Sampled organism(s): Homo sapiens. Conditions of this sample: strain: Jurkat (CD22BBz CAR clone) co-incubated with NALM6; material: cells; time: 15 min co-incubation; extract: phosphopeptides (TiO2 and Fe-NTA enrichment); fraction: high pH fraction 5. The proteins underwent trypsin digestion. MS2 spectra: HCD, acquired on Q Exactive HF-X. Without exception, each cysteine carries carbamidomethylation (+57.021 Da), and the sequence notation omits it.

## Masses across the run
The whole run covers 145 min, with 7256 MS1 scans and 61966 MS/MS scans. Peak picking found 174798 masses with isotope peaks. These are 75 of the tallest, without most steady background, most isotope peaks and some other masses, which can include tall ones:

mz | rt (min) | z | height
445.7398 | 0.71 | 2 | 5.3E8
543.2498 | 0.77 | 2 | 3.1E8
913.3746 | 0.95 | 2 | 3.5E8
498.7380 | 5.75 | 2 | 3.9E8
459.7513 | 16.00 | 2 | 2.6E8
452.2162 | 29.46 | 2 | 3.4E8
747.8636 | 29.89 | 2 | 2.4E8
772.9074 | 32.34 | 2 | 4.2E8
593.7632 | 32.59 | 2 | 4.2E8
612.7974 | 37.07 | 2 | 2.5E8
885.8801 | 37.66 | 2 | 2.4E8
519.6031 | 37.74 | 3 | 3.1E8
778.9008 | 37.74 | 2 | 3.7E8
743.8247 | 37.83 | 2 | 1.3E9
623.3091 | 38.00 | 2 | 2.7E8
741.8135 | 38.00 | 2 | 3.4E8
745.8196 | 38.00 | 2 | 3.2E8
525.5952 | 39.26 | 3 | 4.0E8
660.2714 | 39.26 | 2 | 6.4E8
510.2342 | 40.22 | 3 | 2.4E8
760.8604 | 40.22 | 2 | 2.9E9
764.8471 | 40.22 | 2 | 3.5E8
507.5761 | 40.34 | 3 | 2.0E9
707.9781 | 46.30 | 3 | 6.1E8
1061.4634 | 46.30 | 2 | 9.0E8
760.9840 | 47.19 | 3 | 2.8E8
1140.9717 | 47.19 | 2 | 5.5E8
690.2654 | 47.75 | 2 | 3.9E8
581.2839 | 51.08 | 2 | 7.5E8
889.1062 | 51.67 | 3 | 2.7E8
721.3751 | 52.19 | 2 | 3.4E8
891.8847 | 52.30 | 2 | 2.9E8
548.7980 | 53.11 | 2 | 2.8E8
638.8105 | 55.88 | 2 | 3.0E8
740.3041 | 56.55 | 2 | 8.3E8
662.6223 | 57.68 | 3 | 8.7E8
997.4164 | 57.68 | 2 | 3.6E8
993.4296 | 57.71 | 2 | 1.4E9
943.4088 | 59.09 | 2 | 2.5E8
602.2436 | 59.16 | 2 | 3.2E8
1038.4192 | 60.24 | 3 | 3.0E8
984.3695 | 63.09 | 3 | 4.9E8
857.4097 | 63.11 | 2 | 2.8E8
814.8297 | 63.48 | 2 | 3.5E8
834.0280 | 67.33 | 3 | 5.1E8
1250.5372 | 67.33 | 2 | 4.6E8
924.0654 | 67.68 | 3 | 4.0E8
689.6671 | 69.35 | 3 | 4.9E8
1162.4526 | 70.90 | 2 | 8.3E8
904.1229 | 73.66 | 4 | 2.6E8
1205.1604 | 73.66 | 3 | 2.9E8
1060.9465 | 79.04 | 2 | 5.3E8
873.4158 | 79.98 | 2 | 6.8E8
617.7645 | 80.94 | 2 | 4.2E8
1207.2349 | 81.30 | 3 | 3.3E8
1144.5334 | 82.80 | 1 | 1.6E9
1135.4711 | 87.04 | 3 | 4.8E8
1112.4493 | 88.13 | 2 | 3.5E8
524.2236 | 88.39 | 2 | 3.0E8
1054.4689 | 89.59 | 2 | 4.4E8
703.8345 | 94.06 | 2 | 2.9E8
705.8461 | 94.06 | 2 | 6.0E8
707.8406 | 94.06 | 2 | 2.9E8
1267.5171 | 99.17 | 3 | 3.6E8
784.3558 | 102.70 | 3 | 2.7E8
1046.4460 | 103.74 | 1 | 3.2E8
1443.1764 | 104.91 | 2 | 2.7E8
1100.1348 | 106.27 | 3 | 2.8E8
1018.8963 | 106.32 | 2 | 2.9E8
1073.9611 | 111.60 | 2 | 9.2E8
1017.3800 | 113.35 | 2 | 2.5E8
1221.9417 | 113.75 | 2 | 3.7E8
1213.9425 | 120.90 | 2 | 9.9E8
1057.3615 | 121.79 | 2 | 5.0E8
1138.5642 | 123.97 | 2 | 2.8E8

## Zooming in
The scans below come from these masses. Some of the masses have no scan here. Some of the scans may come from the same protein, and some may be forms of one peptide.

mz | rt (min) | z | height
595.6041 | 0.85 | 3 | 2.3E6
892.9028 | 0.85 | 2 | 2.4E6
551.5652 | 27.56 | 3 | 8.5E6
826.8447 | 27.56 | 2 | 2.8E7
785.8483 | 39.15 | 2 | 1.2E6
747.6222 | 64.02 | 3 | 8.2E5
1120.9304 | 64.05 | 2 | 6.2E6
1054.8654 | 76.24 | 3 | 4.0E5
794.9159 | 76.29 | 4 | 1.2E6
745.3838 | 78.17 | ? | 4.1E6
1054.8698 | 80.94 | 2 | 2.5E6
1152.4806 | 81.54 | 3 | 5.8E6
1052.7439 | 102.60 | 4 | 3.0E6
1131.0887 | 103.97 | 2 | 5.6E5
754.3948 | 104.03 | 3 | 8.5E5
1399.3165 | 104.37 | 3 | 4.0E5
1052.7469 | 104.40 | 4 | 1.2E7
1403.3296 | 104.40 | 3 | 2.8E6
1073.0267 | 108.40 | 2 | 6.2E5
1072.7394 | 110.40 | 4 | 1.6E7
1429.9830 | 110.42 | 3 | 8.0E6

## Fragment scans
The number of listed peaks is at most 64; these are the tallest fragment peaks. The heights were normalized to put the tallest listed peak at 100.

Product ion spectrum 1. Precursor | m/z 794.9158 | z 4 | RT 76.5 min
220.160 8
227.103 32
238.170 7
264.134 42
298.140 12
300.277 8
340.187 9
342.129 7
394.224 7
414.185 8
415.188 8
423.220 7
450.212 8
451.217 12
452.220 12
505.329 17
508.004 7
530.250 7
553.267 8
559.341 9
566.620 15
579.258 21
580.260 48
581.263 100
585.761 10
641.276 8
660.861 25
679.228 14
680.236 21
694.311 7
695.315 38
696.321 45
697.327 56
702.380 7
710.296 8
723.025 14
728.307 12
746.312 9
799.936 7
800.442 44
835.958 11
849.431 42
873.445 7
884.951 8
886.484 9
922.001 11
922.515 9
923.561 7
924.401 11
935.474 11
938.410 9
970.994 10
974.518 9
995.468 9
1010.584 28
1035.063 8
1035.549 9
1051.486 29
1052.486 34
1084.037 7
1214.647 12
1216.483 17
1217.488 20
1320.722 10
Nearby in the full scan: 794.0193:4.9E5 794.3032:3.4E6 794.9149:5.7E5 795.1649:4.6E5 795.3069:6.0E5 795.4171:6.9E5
Top hit: SK[+4.0251]PELPPGLSPEATAPVT[+79.9663]PSR[+6.0201]PEGGEPGLSK[+4.0251] (confidence 0.90)
From: Partner of Y14 and mago (PYM1, Q9BRP8)
Peaks accounted for: 800.442 is y16-H3PO4²⁺, 849.431 is y16²⁺, 1010.584 is b10, 660.861 is y13²⁺, 505.329 is y5, 566.620 is y16³⁺, 723.025 is y21³⁺, 298.140 is int. PEA, 922.001 is y19-H3PO4²⁺, 935.474 is y18²⁺, 835.958 is y17-H3PO4²⁺, 970.994 is y19²⁺, 1320.722 is y13, 886.484 is y18-H3PO4²⁺, 559.341 is b5, 340.187 is int. PEL, 974.518 is y10, 1035.063 is y21-H3PO4²⁺, 884.951 is y17²⁺, 220.160 is b2, 702.380 is y14-H3PO4²⁺, 923.561 is b9, 1084.037 is y21²⁺, 238.170 is y2, 873.445 is y26³⁺

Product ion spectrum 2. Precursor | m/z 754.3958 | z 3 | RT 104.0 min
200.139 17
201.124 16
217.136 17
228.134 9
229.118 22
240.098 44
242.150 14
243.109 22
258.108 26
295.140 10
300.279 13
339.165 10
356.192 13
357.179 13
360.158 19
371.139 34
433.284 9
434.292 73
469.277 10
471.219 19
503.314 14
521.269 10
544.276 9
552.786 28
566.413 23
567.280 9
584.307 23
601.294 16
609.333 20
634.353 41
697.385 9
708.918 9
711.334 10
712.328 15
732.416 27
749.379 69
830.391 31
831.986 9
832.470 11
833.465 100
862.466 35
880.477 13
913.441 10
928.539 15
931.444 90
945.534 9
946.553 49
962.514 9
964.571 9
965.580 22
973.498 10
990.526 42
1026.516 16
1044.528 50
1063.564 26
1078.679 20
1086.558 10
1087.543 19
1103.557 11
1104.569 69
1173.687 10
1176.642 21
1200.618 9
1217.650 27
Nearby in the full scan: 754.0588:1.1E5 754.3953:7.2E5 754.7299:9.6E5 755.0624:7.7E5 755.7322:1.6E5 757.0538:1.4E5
Top hit: K[+4.0251]EQMIDLQNLLTTQS[+79.9663]PSVK[+4.0251] (confidence 0.98)
From: U3 small nucleolar RNA-associated protein 14 homolog A (UTP14A, Q9BVJ6)
Peaks accounted for: 833.465 is y8-H3PO4, 931.444 is y8, 434.292 is y4, 749.379 is b6, 1104.569 is b9, 1044.528 is y9, 946.553 is y9-H3PO4, 240.098 is int. EQ-H2O, 990.526 is b8, 634.353 is b5, 862.466 is b7, 830.391 is y7, 552.786 is b9²⁺, 732.416 is y7-H3PO4, 1217.650 is b10, 258.108 is int. EQ, 229.118 is int. ID, 243.109 is int. QN, 609.333 is b10²⁺, 360.158 is int. MID, 471.219 is int. DLQN, 1087.543 is b9-NH3, 200.139 is int. NL-CO, 601.294 is y5, 1026.516 is y9-H2O, 201.124 is int. ID-CO, 712.328 is y6-NH3, 242.150 is int. LQ, 503.314 is y5-H3PO4, 357.179 is int. DLQ, 356.192 is int. LQN, 711.334 is y6-H2O, 1086.558 is b9-H2O, 1173.687 is y11-H3PO4, 913.441 is y8-H2O, 973.498 is b8-NH3, 521.269 is b4, 469.277 is int. LQNL, 1200.618 is b10-NH3, 544.276 is b9-NH3²⁺, 228.134 is int. NL

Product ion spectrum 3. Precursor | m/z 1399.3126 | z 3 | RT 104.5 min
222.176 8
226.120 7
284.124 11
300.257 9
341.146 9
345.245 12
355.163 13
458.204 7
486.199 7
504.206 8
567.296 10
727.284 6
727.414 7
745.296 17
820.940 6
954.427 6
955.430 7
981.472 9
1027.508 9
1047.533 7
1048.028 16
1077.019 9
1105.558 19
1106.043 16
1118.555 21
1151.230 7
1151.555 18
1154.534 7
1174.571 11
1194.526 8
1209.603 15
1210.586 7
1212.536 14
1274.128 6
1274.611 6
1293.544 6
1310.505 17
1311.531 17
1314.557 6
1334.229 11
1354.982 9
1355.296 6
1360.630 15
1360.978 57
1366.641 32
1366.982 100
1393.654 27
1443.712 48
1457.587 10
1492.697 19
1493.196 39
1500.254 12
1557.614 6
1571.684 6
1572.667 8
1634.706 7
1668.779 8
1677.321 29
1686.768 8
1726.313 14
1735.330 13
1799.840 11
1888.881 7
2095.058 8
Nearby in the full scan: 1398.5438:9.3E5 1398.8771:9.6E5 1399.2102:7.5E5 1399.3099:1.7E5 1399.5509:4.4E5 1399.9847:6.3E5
Top hit: EAATQEDPEQLPELEAHGVS[+79.9663]ESEGEERPVAEEEILLR (confidence 0.50); else EAATQEDPEQLPELEAHGVSES[+79.9663]EGEERPVAEEEILLR (confidence 0.40)
From: U3 small nucleolar RNA-associated protein 14 homolog A (UTP14A, Q9BVJ6)
Peaks accounted for, assuming the first: 1366.982 is precursor-H3PO4³⁺ 13C, 1443.712 is y26-H3PO4²⁺, 1493.196 is y26²⁺ 13C, 1366.641 is precursor-H3PO4³⁺, 1677.321 is y30-H3PO4²⁺, 1492.697 is y26²⁺, 1105.558 is y20-H3PO4²⁺, 745.296 is b7, 1209.603 is y22-H3PO4²⁺, 1726.313 is y30²⁺, 1212.536 is b11, 355.163 is b4-H2O, 1500.254 is y27-H3PO4²⁺, 1027.508 is y18-H3PO4²⁺, 1194.526 is b11-H2O, 1668.779 is y29-H2O²⁺, 1154.534 is y20²⁺, 1274.128 is y23-H3PO4²⁺, 727.284 is b7-H2O

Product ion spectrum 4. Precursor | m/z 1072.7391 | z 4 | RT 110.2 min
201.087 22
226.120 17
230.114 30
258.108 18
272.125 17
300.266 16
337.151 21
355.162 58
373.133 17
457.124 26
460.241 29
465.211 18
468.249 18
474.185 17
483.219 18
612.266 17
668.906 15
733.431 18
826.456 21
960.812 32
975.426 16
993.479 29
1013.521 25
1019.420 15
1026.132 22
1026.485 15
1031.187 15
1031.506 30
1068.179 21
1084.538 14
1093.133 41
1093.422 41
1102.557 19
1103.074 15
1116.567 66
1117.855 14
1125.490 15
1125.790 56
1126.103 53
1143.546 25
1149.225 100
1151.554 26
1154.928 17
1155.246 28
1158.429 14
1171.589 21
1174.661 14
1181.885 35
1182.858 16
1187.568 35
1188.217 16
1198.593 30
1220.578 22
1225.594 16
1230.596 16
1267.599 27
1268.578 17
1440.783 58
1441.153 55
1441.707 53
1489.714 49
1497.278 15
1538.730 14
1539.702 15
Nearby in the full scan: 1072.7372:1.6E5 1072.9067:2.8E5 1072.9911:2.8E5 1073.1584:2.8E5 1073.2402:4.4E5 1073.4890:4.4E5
Top hit: EAATQEDPEQLPELEAHGVS[+79.9663]ES[+79.9663]EGEER[+6.0201]PVAEEEILLR[+6.0201] (confidence 0.85)
From: U3 small nucleolar RNA-associated protein 14 homolog A (UTP14A, Q9BVJ6)
Peaks accounted for: 355.162 is b4-H2O, 1489.714 is y26-H3PO4²⁺, 1181.885 is y30³⁺, 1151.554 is y20-H3PO4²⁺, 1026.132 is y26³⁺, 201.087 is b2, 826.456 is y14²⁺, 733.431 is y12²⁺, 483.219 is b5-H2O, 468.249 is int. PEQL, 272.125 is b3, 612.266 is b6-H2O, 474.185 is int. TQED, 668.906 is y11²⁺

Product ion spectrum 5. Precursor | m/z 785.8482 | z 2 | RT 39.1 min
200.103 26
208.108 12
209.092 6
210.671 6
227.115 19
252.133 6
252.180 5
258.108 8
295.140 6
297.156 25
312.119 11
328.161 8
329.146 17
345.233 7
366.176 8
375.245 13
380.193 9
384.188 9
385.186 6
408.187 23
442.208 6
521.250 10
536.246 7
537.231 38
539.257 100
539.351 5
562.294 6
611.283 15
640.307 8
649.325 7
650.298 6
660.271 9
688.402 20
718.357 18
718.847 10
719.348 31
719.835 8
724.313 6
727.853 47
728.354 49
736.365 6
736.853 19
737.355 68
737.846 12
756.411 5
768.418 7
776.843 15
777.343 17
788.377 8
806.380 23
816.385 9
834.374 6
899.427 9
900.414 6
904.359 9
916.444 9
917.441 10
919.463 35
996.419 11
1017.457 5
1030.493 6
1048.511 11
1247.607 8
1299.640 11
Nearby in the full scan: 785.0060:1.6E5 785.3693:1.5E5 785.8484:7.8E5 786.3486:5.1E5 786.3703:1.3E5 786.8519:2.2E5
Top hit: QPAQELS[+79.9663]PTPGGTAH (confidence 0.99)
From: Centrosomal protein of 131 kDa (CEP131, Q9UPN4)
Peaks accounted for: 539.257 is y6, 737.355 is y8, 537.231 is b5-NH3, 919.463 is y10-H3PO4, 719.348 is y8-H2O, 200.103 is int. AQ, 297.156 is b3, 806.380 is y9-H3PO4, 408.187 is b4-NH3, 736.853 is precursor-H3PO4²⁺, 227.115 is y2, 777.343 is precursor-NH3²⁺, 329.146 is int. AQE, 776.843 is precursor-H2O²⁺, 208.108 is b2-H2O, 1048.511 is y11-H3PO4, 521.250 is y6-H2O, 384.188 is int. PGGTA, 904.359 is y9, 1247.607 is y13-H3PO4, 640.307 is y7, 258.108 is int. QE, 328.161 is y3, 536.246 is b5-H2O, 649.325 is b6-H2O, 209.092 is b2-NH3, 736.365 is b7-H3PO4, 385.186 is y4, 442.208 is y5, 1017.457 is y10

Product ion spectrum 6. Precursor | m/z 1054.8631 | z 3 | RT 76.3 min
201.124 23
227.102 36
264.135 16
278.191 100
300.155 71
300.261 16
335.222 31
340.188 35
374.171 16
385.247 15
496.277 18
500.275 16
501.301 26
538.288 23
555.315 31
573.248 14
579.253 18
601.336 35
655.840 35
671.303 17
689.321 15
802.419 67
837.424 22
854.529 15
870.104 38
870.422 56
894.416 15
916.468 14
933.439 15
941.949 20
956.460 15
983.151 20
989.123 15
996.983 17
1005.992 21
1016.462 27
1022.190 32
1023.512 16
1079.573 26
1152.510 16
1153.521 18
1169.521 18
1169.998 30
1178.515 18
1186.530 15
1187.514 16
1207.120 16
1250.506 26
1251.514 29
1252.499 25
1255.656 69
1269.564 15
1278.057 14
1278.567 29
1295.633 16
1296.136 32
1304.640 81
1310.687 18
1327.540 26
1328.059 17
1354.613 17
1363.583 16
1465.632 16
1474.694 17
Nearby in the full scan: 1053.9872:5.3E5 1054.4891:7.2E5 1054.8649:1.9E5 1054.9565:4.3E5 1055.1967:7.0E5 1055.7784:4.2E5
Top hit: SKPELPPGLS[+79.9663]PEATAPVTPSRPEGGEPGLSK (confidence 0.30); else SKPELPPGLSPEATAPVT[+79.9663]PSRPEGGEPGLSK (confidence 0.20); else SKPELPPGLSPEAT[+79.9663]APVTPSRPEGGEPGLSK (confidence 0.05)
From: Partner of Y14 and mago (PYM1, Q9BRP8), if the peptide is right
Peaks accounted for, assuming the first: 1304.640 is y26²⁺, 1255.656 is y26-H3PO4²⁺, 655.840 is y13²⁺, 340.188 is int. PEL, 1296.136 is y26-NH3²⁺, 555.315 is b5, 501.301 is y5, 538.288 is b5-NH3, 983.151 is y29³⁺, 1207.120 is y25-H3PO4²⁺, 1295.633 is y26-H2O²⁺

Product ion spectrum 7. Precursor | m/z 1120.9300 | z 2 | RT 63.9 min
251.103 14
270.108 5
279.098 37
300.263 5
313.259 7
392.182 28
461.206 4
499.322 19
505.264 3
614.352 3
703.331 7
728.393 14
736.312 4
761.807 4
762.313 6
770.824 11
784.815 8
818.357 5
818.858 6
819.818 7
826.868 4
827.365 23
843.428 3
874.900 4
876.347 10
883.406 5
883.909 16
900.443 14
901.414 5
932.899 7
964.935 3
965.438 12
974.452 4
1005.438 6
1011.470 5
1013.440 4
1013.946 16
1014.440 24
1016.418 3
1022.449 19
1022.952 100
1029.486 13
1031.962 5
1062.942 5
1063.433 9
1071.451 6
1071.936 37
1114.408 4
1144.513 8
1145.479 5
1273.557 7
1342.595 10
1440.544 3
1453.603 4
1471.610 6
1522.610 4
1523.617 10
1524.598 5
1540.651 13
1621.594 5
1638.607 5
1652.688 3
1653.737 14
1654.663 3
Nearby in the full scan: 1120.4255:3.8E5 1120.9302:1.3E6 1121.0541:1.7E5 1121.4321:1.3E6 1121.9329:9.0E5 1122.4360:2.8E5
Top hit: DYLLS[+79.9663]ES[+79.9663]EDEGDNDGER[+6.0201]K[+4.0251] (confidence 0.99)
From: U3 small nucleolar RNA-associated protein 14 homolog A (UTP14A, Q9BVJ6)
Peaks accounted for: 279.098 is b2, 1071.936 is precursor-H3PO4²⁺, 392.182 is b3, 1014.440 is y17-H3PO4²⁺, 499.322 is y4, 900.443 is y8, 728.393 is y6, 251.103 is a2, 1029.486 is y9, 876.347 is y15-H3PO4²⁺, 1144.513 is y10, 932.899 is y16-H3PO4²⁺, 819.818 is y14-H3PO4²⁺, 313.259 is y2, 1273.557 is y11, 703.331 is b6-H3PO4, 1471.610 is y13-H3PO4, 1638.607 is y14-H3PO4, 1011.470 is y9-H2O, 736.312 is y13-H3PO4²⁺, 1114.408 is b9-H3PO4, 505.264 is b4, 843.428 is y7, 1440.544 is y12, 614.352 is y5

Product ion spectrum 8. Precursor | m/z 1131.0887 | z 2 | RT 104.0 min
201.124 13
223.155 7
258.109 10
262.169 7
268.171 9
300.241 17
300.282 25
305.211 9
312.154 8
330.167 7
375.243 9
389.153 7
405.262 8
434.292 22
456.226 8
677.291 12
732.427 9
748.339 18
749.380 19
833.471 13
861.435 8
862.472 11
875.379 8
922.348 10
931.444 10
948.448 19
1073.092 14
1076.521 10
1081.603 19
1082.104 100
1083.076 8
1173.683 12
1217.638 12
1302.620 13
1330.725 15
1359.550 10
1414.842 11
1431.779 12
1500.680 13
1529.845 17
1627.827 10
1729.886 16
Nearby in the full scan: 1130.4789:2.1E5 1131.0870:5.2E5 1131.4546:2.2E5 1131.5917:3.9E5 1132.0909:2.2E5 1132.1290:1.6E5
Same neutral mass as scan 2, in a different charge state and at about the same time. Shared peaks include that scan's b6, b7, b10, y4 and y8.
Top hit: K[+4.0251]EQMIDLQNLLTTQS[+79.9663]PSVK[+4.0251] (confidence 0.90); else K[+4.0251]EQMIDLQNLLTT[+79.9663]QSPSVK[+4.0251] (confidence 0.05)
From: U3 small nucleolar RNA-associated protein 14 homolog A (UTP14A, Q9BVJ6)
Peaks accounted for, assuming the first: 1082.104 is precursor-H3PO4²⁺, 434.292 is y4, 749.380 is b6, 1529.845 is y14-H3PO4, 1729.886 is b15-H3PO4, 1330.725 is b11, 833.471 is y8-H3PO4, 1217.638 is b10, 1173.683 is y11-H3PO4, 1431.779 is b12, 862.472 is b7, 258.109 is int. EQ, 1627.827 is y14, 931.444 is y8, 732.427 is y7-H3PO4, 262.169 is b2

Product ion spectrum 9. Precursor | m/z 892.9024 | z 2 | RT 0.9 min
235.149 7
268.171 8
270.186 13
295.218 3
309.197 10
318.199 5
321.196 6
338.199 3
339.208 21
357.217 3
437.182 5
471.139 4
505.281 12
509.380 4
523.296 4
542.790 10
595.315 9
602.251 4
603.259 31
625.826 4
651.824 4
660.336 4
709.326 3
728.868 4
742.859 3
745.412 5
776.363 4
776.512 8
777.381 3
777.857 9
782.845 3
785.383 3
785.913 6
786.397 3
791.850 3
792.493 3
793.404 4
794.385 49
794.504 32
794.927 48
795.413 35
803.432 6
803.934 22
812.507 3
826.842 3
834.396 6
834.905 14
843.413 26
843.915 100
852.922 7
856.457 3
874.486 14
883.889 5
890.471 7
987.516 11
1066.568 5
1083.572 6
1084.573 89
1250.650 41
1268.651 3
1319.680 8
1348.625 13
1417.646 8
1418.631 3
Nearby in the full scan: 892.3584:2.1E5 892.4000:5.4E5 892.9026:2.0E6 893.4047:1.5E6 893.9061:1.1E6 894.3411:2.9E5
Top hit: K[+4.0251]HS[+79.9663]PS[+79.9663]PPPPTPTESR[+6.0201] (confidence 0.99)
From: SWI/SNF complex subunit SMARCC1 (SMARCC1, Q92922)
Peaks accounted for: 843.915 is precursor-H3PO4²⁺, 1084.573 is y10, 1250.650 is y12-H3PO4, 603.259 is b5-H3PO4, 339.208 is b3-H3PO4, 270.186 is b2, 1348.625 is y12, 987.516 is y9, 542.790 is y10²⁺, 595.315 is y5, 777.857 is y14-H3PO4²⁺, 1417.646 is y13-H3PO4, 268.171 is y2, 890.471 is y8, 1066.568 is y10-H2O, 437.182 is b3, 883.889 is precursor-H2O²⁺, 793.404 is y7, 625.826 is y12-H3PO4²⁺, 709.326 is y13-H3PO4²⁺, 826.842 is y14²⁺

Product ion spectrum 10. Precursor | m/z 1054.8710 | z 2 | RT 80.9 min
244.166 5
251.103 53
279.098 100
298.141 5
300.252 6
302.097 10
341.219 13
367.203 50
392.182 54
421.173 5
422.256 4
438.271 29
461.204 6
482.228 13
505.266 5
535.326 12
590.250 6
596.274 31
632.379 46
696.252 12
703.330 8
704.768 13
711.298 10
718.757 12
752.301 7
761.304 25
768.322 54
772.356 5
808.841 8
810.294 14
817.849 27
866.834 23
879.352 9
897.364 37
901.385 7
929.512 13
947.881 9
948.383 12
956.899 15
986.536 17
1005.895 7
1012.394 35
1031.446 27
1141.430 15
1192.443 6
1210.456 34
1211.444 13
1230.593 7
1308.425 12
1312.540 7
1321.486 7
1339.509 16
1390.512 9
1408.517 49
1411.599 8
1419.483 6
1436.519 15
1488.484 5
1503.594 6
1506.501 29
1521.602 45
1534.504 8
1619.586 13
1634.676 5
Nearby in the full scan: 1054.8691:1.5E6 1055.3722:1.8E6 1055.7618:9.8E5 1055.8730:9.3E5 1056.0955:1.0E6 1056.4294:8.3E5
Relative to scan 7, this peptide measures about 132.12 Da lighter. The peaks in common include that scan's b2, b3 and b4. Moved by the same mass: scan 7's y4 to 367.203 (y3 here), y5 to 482.228 (y4 here), y6 to 596.274 (y5 here), y7 to 711.298 (y6 here), y8 to 768.322 (y7 here).
Top hit: DYLLS[+79.9663]ES[+79.9663]EDEGDNDGER[+6.0201] (confidence 0.99)
From: U3 small nucleolar RNA-associated protein 14 homolog A (UTP14A, Q9BVJ6)
Peaks accounted for: 279.098 is b2, 392.182 is b3, 768.322 is y7, 251.103 is a2, 367.203 is y3, 897.364 is y8, 1012.394 is y9, 1210.456 is y11-H3PO4, 596.274 is y5, 1506.501 is y13-H3PO4, 866.834 is y15-H3PO4²⁺, 1339.509 is y12-H3PO4, 1141.430 is y10, 810.294 is y14-H3PO4²⁺, 1619.586 is y14-H3PO4, 482.228 is y4, 1308.425 is y11, 302.097 is int. DEG, 711.298 is y6, 879.352 is y8-H2O, 703.330 is b6-H3PO4, 505.266 is b4

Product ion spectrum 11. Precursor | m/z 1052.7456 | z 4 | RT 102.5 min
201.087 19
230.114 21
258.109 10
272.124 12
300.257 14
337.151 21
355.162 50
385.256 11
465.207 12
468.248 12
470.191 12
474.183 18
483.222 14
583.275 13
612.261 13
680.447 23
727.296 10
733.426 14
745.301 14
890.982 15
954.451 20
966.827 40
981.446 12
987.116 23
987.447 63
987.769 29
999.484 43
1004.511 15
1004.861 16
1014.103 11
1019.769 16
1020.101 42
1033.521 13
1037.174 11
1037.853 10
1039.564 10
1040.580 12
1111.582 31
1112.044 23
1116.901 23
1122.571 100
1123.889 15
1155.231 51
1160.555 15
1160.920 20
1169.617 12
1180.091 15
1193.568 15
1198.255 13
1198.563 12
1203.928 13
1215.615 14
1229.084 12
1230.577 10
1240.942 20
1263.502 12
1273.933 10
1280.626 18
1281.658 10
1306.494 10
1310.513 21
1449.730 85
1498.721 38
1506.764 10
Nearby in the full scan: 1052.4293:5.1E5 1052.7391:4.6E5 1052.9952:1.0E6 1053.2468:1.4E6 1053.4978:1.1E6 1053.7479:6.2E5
Top hit: EAATQEDPEQLPELEAHGVS[+79.9663]ESEGEER[+6.0201]PVAEEEILLR[+6.0201] (confidence 0.45); else EAATQEDPEQLPELEAHGVSES[+79.9663]EGEER[+6.0201]PVAEEEILLR[+6.0201] (confidence 0.45)
From: U3 small nucleolar RNA-associated protein 14 homolog A (UTP14A, Q9BVJ6)
Peaks accounted for, assuming the first: 1449.730 is y26-H3PO4²⁺, 1155.231 is y30³⁺, 355.162 is b4-H2O, 999.484 is y26³⁺, 1498.721 is y26²⁺, 1111.582 is y20-H3PO4²⁺, 201.087 is b2, 474.183 is int. TQED, 1193.568 is y31³⁺, 1180.091 is y21-H3PO4²⁺, 1160.555 is y20²⁺, 890.982 is y15²⁺, 483.222 is b5-H2O, 1215.615 is y22-H3PO4²⁺, 733.426 is y12²⁺, 745.301 is b7, 612.261 is b6-H2O, 1033.521 is y18-H3PO4²⁺, 470.191 is int. QEDP, 468.248 is int. PEQL, 272.124 is b3, 1229.084 is y21²⁺, 1037.174 is y27³⁺, 727.296 is b7-H2O

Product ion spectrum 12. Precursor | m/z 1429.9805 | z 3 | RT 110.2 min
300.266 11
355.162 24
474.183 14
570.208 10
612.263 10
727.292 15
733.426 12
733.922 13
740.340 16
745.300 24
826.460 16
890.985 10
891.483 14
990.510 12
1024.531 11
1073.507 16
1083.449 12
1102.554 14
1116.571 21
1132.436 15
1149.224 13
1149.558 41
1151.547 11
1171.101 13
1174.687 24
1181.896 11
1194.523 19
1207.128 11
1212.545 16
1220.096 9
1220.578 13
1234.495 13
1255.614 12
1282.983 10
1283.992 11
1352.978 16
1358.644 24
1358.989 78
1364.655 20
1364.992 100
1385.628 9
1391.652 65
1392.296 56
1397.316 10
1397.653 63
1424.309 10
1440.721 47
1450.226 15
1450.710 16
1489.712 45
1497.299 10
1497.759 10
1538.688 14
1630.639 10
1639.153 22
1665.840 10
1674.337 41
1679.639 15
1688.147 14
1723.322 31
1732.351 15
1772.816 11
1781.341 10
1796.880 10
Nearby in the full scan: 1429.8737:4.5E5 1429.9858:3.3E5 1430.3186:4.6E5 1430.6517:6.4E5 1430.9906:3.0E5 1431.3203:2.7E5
Top hit: EAATQEDPEQLPELEAHGVS[+79.9663]ES[+79.9663]EGEER[+6.0201]PVAEEEILLR[+6.0201] (confidence 0.90)
From: U3 small nucleolar RNA-associated protein 14 homolog A (UTP14A, Q9BVJ6)
Peaks accounted for: 1489.712 is y26-H3PO4²⁺, 1723.322 is y30-H3PO4²⁺, 355.162 is b4-H2O, 745.300 is b7, 1174.687 is y10, 1194.523 is b11-H2O, 826.460 is y14²⁺, 1212.545 is b11, 1073.507 is y18-H3PO4²⁺, 727.292 is b7-H2O, 474.183 is int. TQED, 1538.688 is y26²⁺, 891.483 is y15²⁺ 13C, 733.922 is y12²⁺ 13C, 733.426 is y12²⁺, 1255.614 is y22-H3PO4²⁺, 1151.547 is y20-H3PO4²⁺, 1397.316 is precursor-H3PO4³⁺, 890.985 is y15²⁺, 612.263 is b6-H2O, 1424.309 is precursor-NH3³⁺, 1220.096 is y21-H3PO4²⁺

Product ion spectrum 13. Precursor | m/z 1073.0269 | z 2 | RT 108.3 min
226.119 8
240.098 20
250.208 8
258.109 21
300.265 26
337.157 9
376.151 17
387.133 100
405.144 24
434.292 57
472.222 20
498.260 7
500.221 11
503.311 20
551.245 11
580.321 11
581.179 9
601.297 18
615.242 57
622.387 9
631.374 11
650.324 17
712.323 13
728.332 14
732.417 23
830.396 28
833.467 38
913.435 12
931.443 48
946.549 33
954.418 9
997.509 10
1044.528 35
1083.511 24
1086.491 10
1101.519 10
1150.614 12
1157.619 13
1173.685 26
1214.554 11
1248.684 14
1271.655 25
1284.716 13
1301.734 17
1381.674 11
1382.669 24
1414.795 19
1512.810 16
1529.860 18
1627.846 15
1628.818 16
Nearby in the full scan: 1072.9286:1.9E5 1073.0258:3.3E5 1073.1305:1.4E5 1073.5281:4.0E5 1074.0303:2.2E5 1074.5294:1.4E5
Relative to scan 8, this peptide measures about 116.12 Da lighter. Shared peaks include scan 8's y4, y8 and y14. Shifted by that mass: scan 8's b10 to 1101.519 (b9 here).
Top hit: EQM[+15.9949]IDLQNLLTTQS[+79.9663]PSVK[+4.0251] (confidence 0.99)
From: U3 small nucleolar RNA-associated protein 14 homolog A (UTP14A, Q9BVJ6)
Peaks accounted for: 387.133 is b3-H2O, 434.292 is y4, 615.242 is b5-H2O, 931.443 is y8, 833.467 is y8-H3PO4, 1044.528 is y9, 946.549 is y9-H3PO4, 830.396 is y7, 1173.685 is y11-H3PO4, 1271.655 is y11, 1382.669 is y12-NH3, 1083.511 is b9-H2O, 405.144 is b3, 732.417 is y7-H3PO4, 258.109 is b2, 240.098 is b2-H2O, 503.311 is y5-H3PO4, 1529.860 is y14-H3PO4, 601.297 is y5, 1301.734 is y12-H3PO4, 1512.810 is y13, 1627.846 is y14, 728.332 is b6-H2O, 1157.619 is y10, 712.323 is y6-NH3, 1150.614 is b10-CH4SO, 913.435 is y8-H2O, 500.221 is b4-H2O, 631.374 is y6-H3PO4, 1101.519 is b9, 250.208 is y2

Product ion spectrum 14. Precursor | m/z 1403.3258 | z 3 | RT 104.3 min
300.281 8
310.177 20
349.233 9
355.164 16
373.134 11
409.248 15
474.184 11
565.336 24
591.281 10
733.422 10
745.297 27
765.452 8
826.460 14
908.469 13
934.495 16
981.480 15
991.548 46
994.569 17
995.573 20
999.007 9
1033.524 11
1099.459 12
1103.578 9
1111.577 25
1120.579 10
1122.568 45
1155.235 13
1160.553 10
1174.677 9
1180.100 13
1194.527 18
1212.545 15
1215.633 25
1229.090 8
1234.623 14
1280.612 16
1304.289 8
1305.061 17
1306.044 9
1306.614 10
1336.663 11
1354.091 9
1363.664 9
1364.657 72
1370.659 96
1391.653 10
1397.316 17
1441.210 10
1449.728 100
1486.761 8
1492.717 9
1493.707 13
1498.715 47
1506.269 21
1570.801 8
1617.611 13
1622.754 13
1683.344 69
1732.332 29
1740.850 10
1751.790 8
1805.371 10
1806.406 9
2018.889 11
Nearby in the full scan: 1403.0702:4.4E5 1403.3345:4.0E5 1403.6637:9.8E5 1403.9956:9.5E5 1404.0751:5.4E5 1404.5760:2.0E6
Compared with scan 12, this peptide measures about 79.96 Da lighter. Recurring here: that scan's b7, b11, y10, y12²⁺ and y14²⁺. Shifted by that mass, divided by the ion's charge: scan 12's y26²⁺ to 1498.715.
Top hit: EAATQEDPEQLPELEAHGVS[+79.9663]ESEGEER[+6.0201]PVAEEEILLR[+6.0201] (confidence 0.90)
From: U3 small nucleolar RNA-associated protein 14 homolog A (UTP14A, Q9BVJ6)
Peaks accounted for: 1449.728 is y26-H3PO4²⁺, 1370.659 is precursor-H3PO4³⁺, 1683.344 is y30-H3PO4²⁺, 1498.715 is y26²⁺, 1732.332 is y30²⁺, 745.297 is b7, 1111.577 is y20-H3PO4²⁺, 1215.633 is y22-H3PO4²⁺, 1506.269 is y27-H3PO4²⁺, 1194.527 is b11-H2O, 1397.316 is precursor-H2O³⁺, 934.495 is y16²⁺, 355.164 is b4-H2O, 1212.545 is b11, 826.460 is y14²⁺, 1180.100 is y21-H3PO4²⁺, 1099.459 is b10, 373.134 is int. QED, 1336.663 is y24-H3PO4²⁺, 1033.524 is y18-H3PO4²⁺, 474.184 is int. TQED, 1441.210 is y25-H2O²⁺, 1740.850 is y31-H3PO4²⁺, 1160.553 is y20²⁺, 1805.371 is y32-H3PO4²⁺, 733.422 is y12²⁺, 999.007 is y17²⁺, 1174.677 is y10, 1751.790 is b16, 1229.090 is y21²⁺

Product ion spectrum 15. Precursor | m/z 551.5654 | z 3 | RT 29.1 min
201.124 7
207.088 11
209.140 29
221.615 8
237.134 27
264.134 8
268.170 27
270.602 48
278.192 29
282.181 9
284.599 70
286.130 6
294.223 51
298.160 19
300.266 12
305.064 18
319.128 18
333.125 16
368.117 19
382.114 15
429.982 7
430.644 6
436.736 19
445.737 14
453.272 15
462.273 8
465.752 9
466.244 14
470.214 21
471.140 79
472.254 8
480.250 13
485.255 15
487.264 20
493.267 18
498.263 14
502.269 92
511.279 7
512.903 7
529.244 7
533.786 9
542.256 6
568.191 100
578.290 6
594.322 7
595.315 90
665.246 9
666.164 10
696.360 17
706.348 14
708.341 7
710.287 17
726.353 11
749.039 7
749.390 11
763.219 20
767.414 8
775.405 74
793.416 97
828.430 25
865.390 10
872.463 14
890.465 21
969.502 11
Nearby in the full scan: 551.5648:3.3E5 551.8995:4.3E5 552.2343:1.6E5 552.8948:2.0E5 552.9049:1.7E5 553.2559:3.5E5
Compared with scan 9, the neutral mass is about 132.12 Da lighter. Shared peaks include that scan's y2, y5, y7 and y8. Shifted by that mass: scan 9's b3 to 305.064 (b2 here).
Top hit: HS[+79.9663]PS[+79.9663]PPPPTPTESR[+6.0201] (confidence 0.99)
From: SWI/SNF complex subunit SMARCC1 (SMARCC1, Q92922)
Peaks accounted for: 568.191 is b5-H3PO4, 793.416 is y7, 595.315 is y5, 471.140 is b4-H3PO4, 775.405 is y7-H2O, 284.599 is b5-H3PO4²⁺, 268.170 is y2, 890.465 is y8, 763.219 is b6, 436.736 is y8-H2O²⁺, 298.160 is y5²⁺, 305.064 is b2, 696.360 is y6, 333.125 is b6-H3PO4²⁺, 485.255 is y9-H2O²⁺, 382.114 is b6²⁺, 445.737 is y8²⁺, 498.263 is y4, 872.463 is y8-H2O, 480.250 is y4-H2O, 969.502 is y9-H2O, 207.088 is b2-H3PO4, 666.164 is b5, 665.246 is b6-H3PO4, 533.786 is y10-H2O²⁺, 430.644 is b7²⁺, 578.290 is y5-NH3

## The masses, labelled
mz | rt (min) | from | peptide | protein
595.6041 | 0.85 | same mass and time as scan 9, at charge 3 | K[+4.0251]HS[+79.9663]PS[+79.9663]PPPPTPTESR[+6.0201] | SMARCC1
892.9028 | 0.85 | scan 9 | K[+4.0251]HS[+79.9663]PS[+79.9663]PPPPTPTESR[+6.0201] | SMARCC1
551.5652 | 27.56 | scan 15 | HS[+79.9663]PS[+79.9663]PPPPTPTESR[+6.0201] | SMARCC1
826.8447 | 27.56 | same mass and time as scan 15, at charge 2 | HS[+79.9663]PS[+79.9663]PPPPTPTESR[+6.0201] | SMARCC1
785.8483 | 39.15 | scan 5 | QPAQELS[+79.9663]PTPGGTAH | CEP131
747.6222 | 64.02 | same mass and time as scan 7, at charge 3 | DYLLS[+79.9663]ES[+79.9663]EDEGDNDGER[+6.0201]K[+4.0251] | UTP14A
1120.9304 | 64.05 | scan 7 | DYLLS[+79.9663]ES[+79.9663]EDEGDNDGER[+6.0201]K[+4.0251] | UTP14A
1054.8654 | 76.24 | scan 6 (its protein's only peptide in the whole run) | SKPELPPGLS[+79.9663]PEATAPVTPSRPEGGEPGLSK (only a guess) | PYM1, if the peptide is right (rests on one peptide)
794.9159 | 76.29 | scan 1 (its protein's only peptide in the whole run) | SK[+4.0251]PELPPGLSPEATAPVT[+79.9663]PSR[+6.0201]PEGGEPGLSK[+4.0251] | PYM1 (rests on one peptide)
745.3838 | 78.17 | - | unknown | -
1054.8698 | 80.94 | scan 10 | DYLLS[+79.9663]ES[+79.9663]EDEGDNDGER[+6.0201] | UTP14A
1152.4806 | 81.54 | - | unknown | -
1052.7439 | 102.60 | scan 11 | EAATQEDPEQLPELEAHGVS[+79.9663]ESEGEER[+6.0201]PVAEEEILLR[+6.0201] (site uncertain) | UTP14A
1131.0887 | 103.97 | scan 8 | K[+4.0251]EQMIDLQNLLTTQS[+79.9663]PSVK[+4.0251] (site uncertain) | UTP14A
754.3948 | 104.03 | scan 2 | K[+4.0251]EQMIDLQNLLTTQS[+79.9663]PSVK[+4.0251] | UTP14A
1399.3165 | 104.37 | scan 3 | EAATQEDPEQLPELEAHGVS[+79.9663]ESEGEERPVAEEEILLR (site uncertain) | UTP14A
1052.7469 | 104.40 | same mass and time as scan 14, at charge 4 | EAATQEDPEQLPELEAHGVS[+79.9663]ESEGEER[+6.0201]PVAEEEILLR[+6.0201] | UTP14A
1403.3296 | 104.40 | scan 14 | EAATQEDPEQLPELEAHGVS[+79.9663]ESEGEER[+6.0201]PVAEEEILLR[+6.0201] | UTP14A
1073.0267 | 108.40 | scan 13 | EQM[+15.9949]IDLQNLLTTQS[+79.9663]PSVK[+4.0251] | UTP14A
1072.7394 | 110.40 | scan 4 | EAATQEDPEQLPELEAHGVS[+79.9663]ES[+79.9663]EGEER[+6.0201]PVAEEEILLR[+6.0201] | UTP14A
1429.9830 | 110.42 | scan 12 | EAATQEDPEQLPELEAHGVS[+79.9663]ES[+79.9663]EGEER[+6.0201]PVAEEEILLR[+6.0201] | UTP14A

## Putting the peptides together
- Scans 2, 3, 4, 7, 8, 10, 11, 12, 13 and 14: 5 peptides of U3 small nucleolar RNA-associated protein 14 homolog A (UTP14A, Q9BVJ6). These scans cover residues 25-42, 386-422 and 555-573 of its 771 residues.
- Scans 9 and 15: 2 peptides of SWI/SNF complex subunit SMARCC1 (SMARCC1, Q92922). These scans cover residues 326-340 of its 1105 residues.